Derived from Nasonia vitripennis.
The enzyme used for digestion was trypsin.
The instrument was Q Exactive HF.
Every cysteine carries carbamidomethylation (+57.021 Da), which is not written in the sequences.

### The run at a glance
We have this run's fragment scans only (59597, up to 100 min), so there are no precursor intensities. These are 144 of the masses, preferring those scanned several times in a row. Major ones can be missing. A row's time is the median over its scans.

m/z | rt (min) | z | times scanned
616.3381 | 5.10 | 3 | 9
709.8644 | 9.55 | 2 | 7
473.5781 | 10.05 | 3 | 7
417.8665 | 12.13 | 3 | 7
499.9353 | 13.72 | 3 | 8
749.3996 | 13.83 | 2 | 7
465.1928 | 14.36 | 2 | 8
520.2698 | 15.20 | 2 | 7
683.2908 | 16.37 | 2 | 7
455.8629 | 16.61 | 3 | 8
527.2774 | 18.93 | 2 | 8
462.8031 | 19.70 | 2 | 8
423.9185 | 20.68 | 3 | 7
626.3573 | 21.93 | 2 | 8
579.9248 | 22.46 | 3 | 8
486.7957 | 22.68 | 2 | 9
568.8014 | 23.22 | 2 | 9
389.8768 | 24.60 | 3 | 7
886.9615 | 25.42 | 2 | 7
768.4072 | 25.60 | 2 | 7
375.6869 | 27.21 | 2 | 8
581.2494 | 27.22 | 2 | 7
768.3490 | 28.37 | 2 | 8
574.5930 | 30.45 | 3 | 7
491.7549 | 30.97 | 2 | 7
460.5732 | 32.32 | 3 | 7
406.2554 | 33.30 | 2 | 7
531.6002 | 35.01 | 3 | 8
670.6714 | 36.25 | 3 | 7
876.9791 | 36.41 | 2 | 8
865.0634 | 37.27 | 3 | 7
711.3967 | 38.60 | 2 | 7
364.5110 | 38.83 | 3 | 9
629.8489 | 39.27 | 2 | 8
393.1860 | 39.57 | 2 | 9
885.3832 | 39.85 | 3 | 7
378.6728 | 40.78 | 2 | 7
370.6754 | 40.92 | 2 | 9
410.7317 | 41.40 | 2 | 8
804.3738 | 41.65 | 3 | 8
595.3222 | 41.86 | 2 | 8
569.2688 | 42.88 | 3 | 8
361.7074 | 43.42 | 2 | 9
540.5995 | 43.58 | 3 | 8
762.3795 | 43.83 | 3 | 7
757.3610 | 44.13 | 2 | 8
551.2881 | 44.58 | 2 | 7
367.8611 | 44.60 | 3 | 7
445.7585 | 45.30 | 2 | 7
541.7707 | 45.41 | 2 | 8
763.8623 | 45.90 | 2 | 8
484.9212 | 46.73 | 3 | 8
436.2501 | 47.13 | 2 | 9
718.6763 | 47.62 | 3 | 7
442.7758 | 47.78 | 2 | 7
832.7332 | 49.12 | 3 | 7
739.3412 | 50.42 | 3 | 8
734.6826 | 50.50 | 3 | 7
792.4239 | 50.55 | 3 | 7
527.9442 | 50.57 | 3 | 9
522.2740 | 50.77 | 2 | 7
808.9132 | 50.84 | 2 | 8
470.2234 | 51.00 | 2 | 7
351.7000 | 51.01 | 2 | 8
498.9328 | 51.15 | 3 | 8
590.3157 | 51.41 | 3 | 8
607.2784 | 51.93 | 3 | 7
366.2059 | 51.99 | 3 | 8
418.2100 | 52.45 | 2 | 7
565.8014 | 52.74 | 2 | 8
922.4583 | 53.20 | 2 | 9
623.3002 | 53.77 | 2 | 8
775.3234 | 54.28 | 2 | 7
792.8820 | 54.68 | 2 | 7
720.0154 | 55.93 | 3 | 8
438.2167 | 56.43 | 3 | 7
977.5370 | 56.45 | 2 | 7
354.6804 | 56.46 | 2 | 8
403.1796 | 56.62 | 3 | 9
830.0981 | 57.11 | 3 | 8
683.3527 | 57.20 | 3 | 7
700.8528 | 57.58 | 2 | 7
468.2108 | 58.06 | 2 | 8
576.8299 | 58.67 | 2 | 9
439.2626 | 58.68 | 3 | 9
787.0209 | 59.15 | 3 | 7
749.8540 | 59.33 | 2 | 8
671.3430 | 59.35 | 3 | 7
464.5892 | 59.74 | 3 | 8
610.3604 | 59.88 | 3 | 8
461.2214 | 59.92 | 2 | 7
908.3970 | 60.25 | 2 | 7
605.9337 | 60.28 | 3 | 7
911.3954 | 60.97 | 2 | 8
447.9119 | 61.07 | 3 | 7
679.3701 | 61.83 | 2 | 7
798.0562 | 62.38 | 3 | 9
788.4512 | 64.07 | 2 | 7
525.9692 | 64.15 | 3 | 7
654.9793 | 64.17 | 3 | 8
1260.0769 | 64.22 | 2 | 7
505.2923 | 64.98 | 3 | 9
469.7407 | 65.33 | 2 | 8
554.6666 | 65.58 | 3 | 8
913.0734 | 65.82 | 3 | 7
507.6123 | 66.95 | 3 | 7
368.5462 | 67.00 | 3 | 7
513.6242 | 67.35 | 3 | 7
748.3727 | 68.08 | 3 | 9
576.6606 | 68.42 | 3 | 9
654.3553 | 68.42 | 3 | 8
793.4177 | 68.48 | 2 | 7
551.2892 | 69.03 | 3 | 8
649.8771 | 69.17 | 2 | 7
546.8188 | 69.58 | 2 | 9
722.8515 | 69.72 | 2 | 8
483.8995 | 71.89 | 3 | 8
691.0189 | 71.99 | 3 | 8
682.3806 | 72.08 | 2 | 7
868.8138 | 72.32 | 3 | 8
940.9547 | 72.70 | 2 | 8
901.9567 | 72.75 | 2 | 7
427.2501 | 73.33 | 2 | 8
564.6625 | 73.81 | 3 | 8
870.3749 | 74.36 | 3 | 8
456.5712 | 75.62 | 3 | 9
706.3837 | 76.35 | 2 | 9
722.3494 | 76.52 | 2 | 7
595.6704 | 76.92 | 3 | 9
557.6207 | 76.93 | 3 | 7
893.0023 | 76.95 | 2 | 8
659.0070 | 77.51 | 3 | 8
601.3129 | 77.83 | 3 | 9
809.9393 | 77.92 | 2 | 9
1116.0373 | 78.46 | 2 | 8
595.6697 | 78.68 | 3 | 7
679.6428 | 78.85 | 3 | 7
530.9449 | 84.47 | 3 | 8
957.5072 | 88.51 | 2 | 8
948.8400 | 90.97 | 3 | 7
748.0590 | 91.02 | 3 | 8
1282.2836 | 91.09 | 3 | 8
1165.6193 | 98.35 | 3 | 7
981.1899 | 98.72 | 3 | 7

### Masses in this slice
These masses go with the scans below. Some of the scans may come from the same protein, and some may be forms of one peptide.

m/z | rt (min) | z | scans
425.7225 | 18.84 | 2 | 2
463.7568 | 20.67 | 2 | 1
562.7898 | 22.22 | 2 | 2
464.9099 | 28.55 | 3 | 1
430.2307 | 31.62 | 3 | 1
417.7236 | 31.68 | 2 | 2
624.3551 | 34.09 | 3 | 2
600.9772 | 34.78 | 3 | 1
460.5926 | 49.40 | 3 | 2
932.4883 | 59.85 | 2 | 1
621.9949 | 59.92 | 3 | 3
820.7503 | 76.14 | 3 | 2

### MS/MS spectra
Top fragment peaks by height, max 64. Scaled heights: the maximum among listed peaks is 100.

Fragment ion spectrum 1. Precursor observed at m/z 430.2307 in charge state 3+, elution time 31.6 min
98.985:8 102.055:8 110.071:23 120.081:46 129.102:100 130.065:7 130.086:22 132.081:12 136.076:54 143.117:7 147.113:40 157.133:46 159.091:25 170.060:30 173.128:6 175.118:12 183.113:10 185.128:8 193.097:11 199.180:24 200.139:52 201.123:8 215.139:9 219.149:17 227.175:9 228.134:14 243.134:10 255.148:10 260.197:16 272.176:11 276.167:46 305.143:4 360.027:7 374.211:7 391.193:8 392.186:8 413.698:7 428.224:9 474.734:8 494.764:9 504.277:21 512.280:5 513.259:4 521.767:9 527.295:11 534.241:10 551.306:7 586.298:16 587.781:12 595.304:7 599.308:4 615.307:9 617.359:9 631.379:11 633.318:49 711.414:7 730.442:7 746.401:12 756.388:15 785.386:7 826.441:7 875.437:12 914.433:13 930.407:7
Peaks accounted for: y1 +K at 147.113 | y2 +L at 260.197 | y4 +HD at 512.280 | y5 +S at 599.308 | y6 +W at 785.386 | y7 +E at 914.433 | y8^2 +K at 521.767 | y9^2 +F at 595.304 | b4 at 504.277 | y1-18 at 129.102 | y1-17 at 130.086 | y8-17^2 at 513.259 | y9-18^2 at 586.298 | a2 at 219.149 | imm. E at 102.055 | imm. H at 110.071 | imm. F at 120.081 | imm. W at 159.091
Hits:
* VFKEWSHDLK [good]

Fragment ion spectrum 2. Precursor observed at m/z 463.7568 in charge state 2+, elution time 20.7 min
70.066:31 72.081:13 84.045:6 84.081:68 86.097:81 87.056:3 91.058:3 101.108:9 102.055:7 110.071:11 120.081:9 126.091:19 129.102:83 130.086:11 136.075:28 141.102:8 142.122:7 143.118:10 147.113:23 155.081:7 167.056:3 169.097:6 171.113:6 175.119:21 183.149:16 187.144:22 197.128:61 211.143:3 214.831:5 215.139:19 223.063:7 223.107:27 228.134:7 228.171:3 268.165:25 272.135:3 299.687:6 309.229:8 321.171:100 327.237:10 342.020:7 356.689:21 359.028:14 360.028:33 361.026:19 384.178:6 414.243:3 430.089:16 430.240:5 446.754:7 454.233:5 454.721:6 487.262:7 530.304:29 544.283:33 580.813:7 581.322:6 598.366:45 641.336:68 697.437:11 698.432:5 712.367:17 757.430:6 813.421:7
Peaks accounted for: y1 +R at 175.119 | y4 +PSA at 430.240 | y5 +G at 487.262 | y6 +G at 544.283 | y7 +P at 641.336 | y7^2 at 321.171 | y8 +A at 712.367 | y8^2 at 356.689 | y9 +T at 813.421 | b2 +IT at 215.139 | b2-18 at 197.128 | b3-18 at 268.165 | a2 at 187.144 | int AP-28 at 141.102 | int PG at 155.081 | int AP at 169.097 | imm. P at 70.066 | imm. L/I at 86.097
Hits:
* ITAPGGPSAR [firm]

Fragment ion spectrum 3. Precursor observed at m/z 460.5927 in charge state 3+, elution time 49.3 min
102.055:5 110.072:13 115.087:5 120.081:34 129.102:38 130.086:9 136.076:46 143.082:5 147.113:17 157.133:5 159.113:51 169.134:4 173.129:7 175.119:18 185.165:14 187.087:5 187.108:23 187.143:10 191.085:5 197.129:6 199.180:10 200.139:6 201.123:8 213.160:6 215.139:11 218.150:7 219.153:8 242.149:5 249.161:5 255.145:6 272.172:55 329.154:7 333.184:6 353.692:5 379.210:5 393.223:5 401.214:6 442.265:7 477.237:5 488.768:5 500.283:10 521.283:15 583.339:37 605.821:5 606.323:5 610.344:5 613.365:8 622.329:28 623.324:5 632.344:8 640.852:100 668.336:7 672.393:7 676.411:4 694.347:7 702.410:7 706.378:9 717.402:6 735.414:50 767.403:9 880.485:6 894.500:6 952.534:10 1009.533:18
Peaks accounted for: y1 +K at 147.113 | y2 +A at 218.150 | y9 at 1009.533 | y12^2 +TAV at 640.852 | b2 +VT at 201.123 | y1-18 at 129.102 | y1-17 at 130.086 | y2-18 at 200.139 | y12-17^2 at 632.344 | a2 at 173.129 | imm. E at 102.055 | imm. H at 110.072
Hits:
* VTAVIEAHNVQAK [firm]
Likely interfering peptide: SVLTQAFR, 2+, precursor 461.26. Ions: y1 at 175.119 | b2 at 187.108 | y3 at 393.223 | y4 at 521.283 | y5 at 622.329 | y6 at 735.414

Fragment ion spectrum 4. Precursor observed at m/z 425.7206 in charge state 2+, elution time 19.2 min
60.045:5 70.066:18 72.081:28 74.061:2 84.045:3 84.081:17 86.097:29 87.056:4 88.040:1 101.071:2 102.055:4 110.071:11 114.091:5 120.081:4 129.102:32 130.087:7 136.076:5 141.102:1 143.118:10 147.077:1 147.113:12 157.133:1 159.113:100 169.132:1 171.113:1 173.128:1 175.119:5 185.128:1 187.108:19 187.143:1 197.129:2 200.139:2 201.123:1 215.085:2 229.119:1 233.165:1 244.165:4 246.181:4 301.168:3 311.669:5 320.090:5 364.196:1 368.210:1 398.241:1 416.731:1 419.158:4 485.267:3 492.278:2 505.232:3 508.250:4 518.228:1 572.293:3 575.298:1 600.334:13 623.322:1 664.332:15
Peaks accounted for: y1 +K at 147.113 | y2 +V at 246.181 | y6 at 664.332 | b2 +SV at 187.108 | y1-18 at 129.102 | y1-17 at 130.087 | y6-64 at 600.334 | a1 at 60.045 | a2 at 159.113 | int GDM[+15.9949] at 320.090 | int VGDM[+15.9949] at 419.158 | imm. V at 72.081 | imm. K-17 at 84.081 | imm. D at 88.040
Hits:
* SVGDM[+15.9949]VVK [firm]

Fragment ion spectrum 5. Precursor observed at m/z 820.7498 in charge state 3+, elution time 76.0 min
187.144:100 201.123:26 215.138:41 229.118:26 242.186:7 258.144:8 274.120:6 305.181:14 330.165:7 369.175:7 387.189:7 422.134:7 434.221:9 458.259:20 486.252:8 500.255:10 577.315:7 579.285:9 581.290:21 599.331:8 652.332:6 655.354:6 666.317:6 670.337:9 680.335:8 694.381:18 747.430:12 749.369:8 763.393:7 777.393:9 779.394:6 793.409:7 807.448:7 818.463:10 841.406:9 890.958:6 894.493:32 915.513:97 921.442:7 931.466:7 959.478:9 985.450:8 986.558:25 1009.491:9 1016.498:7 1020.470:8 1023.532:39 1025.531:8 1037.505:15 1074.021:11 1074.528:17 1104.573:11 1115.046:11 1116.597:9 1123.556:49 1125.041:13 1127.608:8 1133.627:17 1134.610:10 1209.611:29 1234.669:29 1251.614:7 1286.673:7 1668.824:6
Peaks accounted for: y3 +SAK at 305.181 | y4 +E at 434.221 | y5 +F at 581.290 | y6 +L at 694.381 | y7 +L at 807.448 | y8 +S at 894.493 | y9 +E at 1023.532 | y10 +W at 1209.611 | y15^2 at 890.958 | y16^2 +H at 959.478 | y17^2 +N at 1016.498 | y18^2 +D at 1074.021 | y19^3 +V at 749.369 | b2 +TI at 215.138 | b6 at 680.335 | b7 +L at 793.409 | b9 +SE at 1009.491 | b11 +NK at 1251.614 | y2-17 at 201.123 | y19-17^2 at 1115.046 | b16-18^2 at 931.466 | a2 at 187.144 | y18^2 M+1 at 1074.528
Hits:
* TIVDNHLSENKWESLLFESAK [firm]
Likely interfering peptide: VETGVLKPGM[+15.9949]VVTFAPAGLTTEVK, 3+, precursor 820.79. Ions: b2 at 229.118 | b3 at 330.165 | b4 at 387.189 | b5 at 486.252 | y5 at 577.315 | y8 at 818.463 | y9 at 915.513 | b11 at 1127.608 | y12 at 1234.669

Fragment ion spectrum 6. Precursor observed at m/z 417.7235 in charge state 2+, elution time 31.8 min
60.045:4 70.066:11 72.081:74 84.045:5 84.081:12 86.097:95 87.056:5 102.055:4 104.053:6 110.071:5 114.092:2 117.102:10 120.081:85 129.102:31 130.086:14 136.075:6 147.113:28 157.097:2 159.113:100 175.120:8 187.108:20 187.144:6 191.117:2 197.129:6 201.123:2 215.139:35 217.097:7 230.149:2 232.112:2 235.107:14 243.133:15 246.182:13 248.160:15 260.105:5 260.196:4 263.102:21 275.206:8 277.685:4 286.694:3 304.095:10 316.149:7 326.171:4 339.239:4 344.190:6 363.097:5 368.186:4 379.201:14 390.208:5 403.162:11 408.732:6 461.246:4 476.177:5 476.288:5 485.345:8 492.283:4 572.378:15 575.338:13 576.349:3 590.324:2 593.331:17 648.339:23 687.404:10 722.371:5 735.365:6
Against scan 4, the neutral mass is about 15.99 Da lighter. Recurring here: that scan's b2, y1 and y2. Moved by the same mass: scan 4's y6 to 648.339.
Peaks accounted for: y1 +K at 147.113 | y2 +V at 246.182 | y4 +MV at 476.288 | y6 +GD at 648.339 | b2 +SV at 187.108 | y1-18 at 129.102 | y1-17 at 130.086 | a1 at 60.045 | a2 at 159.113 | int GDM at 304.095 | int VGDM at 403.162 | imm. V at 72.081 | imm. K-17 at 84.081 | imm. M at 104.053
Hits:
* SVGDMVVK [good]

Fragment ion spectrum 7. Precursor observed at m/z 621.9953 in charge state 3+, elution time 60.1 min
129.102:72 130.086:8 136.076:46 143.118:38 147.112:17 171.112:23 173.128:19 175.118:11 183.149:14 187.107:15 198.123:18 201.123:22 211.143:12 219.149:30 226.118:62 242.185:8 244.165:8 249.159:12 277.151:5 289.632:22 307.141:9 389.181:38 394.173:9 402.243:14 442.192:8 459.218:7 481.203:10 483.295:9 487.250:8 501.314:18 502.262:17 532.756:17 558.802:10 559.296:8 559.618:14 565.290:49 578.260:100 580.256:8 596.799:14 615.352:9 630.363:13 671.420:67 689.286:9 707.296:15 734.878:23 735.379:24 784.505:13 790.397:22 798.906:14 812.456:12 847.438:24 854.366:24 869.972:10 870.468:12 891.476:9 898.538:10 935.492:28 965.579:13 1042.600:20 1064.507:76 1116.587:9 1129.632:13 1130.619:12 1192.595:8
Peaks accounted for: y1 +K at 147.112 | y2 +C at 307.141 | y3 +S at 394.173 | y4 +S at 481.203 | y5 +P at 578.260 | y5^2 at 289.632 | y6 +E at 707.296 | y7 +F at 854.366 | y9 +PL at 1064.507 | y9^2 at 532.756 | y10 +K at 1192.595 | y10^2 at 596.799 | y12^2 +YL at 734.878 | y13^2 +Q at 798.906 | y14^2 +P at 847.438 | y14^3 at 565.290 | b2 +VA at 171.112 | y1-18 at 129.102 | y1-17 at 130.086 | y6-18 at 689.286 | y13-17^2 at 790.397 | a2 at 143.118 | int PL-28 at 183.149 | int PQ-28 at 198.123 | int PL at 211.143 | int PQ at 226.118 | int LK at 242.185 | int YL-28 at 249.159 | int YL at 277.151 | int PQY at 389.181 | int PLFE at 487.250 | int PQYL at 502.262 | int PQYLK at 630.363 | imm. Y at 136.076 | y12^2 M+1 at 735.379
Hits:
* VAPQYLKPLFEPSSCK [firm]

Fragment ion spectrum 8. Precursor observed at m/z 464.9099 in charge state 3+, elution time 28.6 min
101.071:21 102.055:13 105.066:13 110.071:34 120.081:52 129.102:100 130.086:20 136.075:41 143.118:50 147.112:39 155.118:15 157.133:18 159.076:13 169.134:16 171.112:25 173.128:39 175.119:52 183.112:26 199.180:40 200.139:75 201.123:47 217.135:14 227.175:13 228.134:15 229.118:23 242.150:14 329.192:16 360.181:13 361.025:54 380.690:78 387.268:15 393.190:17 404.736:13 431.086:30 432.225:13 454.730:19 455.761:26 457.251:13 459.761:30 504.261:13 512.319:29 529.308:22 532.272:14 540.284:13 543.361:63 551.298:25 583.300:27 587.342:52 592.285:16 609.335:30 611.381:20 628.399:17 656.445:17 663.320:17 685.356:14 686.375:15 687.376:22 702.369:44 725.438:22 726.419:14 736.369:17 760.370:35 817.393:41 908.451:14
Peaks accounted for: y1 +R at 175.119 | y4 +DIE at 532.272 | y7 +TM[+15.9949]K at 908.451 | y7^2 at 454.730 | y8^2 +V at 504.261 | y10^2 +SA at 583.300 | b2 +NI at 228.134 | y10-64^2 at 551.298 | a2 at 200.139 | imm. E at 102.055
Hits:
* NISAVTM[+15.9949]KDIER [good]

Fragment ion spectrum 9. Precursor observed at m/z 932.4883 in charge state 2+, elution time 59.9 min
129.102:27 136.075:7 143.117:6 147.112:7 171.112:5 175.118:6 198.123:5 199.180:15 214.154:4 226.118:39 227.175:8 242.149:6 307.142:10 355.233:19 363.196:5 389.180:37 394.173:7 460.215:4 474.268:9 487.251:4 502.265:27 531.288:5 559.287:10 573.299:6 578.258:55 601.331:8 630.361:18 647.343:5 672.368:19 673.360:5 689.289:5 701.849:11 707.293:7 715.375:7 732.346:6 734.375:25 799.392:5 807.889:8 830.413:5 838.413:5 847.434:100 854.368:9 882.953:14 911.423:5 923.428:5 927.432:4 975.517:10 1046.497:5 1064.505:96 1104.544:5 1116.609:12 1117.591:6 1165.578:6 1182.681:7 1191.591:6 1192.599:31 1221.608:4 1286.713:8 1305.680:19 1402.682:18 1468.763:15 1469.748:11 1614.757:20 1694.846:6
Same neutral mass as scan 7, at another charge and at about the same time. Shared peaks include that scan's y2, y3, y5, y6, y7, y9, y10 and y14^2.
Peaks accounted for: y1 +K at 147.112 | y2 +C at 307.142 | y3 +S at 394.173 | y5 +PS at 578.258 | y6 +E at 707.293 | y7 +F at 854.368 | y9 +PL at 1064.505 | y10 +K at 1192.599 | y11 +L at 1305.680 | y12 +Y at 1468.763 | y14^2 +PQ at 847.434 | y15^2 +A at 882.953 | b2 +VA at 171.112 | b5 +PQY at 559.287 | b6 +L at 672.368 | b11 at 1286.713 | y1-18 at 129.102 | y6-18 at 689.289 | y9-18 at 1046.497 | a2 at 143.117 | a5 at 531.288 | int PQ-28 at 198.123 | int PQ at 226.118 | int PQY at 389.180 | int APQY at 460.215 | int PLFE at 487.251 | int PQYL at 502.265 | int PQYLK at 630.361 | imm. Y at 136.075
Hits:
* VAPQYLKPLFEPSSCK [firm]

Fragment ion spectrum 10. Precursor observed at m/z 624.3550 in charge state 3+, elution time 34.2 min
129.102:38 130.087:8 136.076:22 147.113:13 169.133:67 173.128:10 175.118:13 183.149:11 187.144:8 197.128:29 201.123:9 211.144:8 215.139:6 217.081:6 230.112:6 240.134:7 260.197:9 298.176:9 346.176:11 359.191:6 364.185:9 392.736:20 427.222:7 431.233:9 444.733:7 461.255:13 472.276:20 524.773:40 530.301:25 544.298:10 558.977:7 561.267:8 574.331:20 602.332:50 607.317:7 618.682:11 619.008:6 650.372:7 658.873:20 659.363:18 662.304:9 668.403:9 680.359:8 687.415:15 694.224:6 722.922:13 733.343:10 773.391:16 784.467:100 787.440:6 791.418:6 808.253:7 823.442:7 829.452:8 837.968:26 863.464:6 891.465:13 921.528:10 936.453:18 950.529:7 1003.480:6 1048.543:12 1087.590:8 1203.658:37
Peaks accounted for: none made
Hits: unassigned

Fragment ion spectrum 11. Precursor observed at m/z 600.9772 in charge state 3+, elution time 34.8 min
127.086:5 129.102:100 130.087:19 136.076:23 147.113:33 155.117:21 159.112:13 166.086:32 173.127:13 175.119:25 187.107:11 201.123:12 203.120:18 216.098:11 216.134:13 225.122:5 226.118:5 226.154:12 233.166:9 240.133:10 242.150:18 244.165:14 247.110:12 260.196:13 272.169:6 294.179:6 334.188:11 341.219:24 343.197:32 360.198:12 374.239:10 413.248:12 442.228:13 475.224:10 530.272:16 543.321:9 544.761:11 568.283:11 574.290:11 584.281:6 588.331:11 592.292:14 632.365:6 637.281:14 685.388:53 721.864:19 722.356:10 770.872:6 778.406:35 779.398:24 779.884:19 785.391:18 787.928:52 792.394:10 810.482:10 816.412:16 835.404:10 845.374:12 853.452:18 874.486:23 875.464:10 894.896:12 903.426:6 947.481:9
Peaks accounted for: none made
Hits: no reliable match

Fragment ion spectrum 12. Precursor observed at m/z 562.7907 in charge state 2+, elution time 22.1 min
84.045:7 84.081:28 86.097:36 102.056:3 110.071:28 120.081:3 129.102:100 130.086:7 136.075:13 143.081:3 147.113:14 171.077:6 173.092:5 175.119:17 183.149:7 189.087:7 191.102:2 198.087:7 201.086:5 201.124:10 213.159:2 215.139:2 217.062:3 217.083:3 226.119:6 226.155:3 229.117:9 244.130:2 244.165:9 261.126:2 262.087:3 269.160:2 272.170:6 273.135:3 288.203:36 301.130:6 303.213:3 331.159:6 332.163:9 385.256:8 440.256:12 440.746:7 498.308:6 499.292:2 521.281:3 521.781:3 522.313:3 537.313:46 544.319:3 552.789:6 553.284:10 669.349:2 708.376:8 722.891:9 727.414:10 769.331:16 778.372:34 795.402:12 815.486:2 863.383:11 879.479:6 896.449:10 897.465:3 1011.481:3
Peaks accounted for: y1 +R at 175.119 | y2 +P at 272.170 | y4 +PA at 440.256 | y5 +P at 537.313 | y5^2 at 269.160 | y7 +GN at 708.376 | y8 +S at 795.402 | y9 +T at 896.449 | y10 +D at 1011.481 | b2 +LD at 229.117 | y8-17 at 778.372 | a2 at 201.124 | imm. L/I at 86.097
Hits:
* LDTSGNPPAPR [firm]

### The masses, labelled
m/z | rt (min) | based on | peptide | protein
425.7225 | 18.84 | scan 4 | SVGDM[+15.9949]VVK | Presequence protease, mitochondrial (A0A7M7G4T9)
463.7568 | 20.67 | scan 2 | ITAPGGPSAR | Kelch domain-containing protein 4 (A0A7M7G1R3)
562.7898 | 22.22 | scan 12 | LDTSGNPPAPR | Kelch domain-containing protein 4 (A0A7M7G1R3)
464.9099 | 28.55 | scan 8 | NISAVTM[+15.9949]KDIER | Presequence protease, mitochondrial (A0A7M7G4T9)
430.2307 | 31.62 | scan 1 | VFKEWSHDLK | Presequence protease, mitochondrial (A0A7M7G4T9)
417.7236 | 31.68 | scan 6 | SVGDMVVK | Presequence protease, mitochondrial (A0A7M7G4T9)
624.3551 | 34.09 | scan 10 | unassigned | -
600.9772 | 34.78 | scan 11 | unassigned | -
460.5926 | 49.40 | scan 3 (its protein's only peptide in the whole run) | VTAVIEAHNVQAK | Major facilitator superfamily (MFS) profile domain-containing protein (A0A7M7LVE2) (rests on one peptide)
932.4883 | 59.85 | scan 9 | VAPQYLKPLFEPSSCK | Presequence protease, mitochondrial (A0A7M7G4T9)
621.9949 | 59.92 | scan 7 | VAPQYLKPLFEPSSCK | Presequence protease, mitochondrial (A0A7M7G4T9)
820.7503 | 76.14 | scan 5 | TIVDNHLSENKWESLLFESAK | Presequence protease, mitochondrial (A0A7M7G4T9)

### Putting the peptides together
- Scans 1, 4, 5, 6, 7, 8 and 9: 5 peptides of Presequence protease, mitochondrial (100120144, A0A7M7G4T9). These scans cover residues 898-918, 931-938, 958-985 and 1001-1010 of its 1023 residues.
- Scans 2 and 12: 2 peptides of Kelch domain-containing protein 4 (100115776, A0A7M7G1R3). These scans cover residues 172-181 and 225-235 of its 537 residues.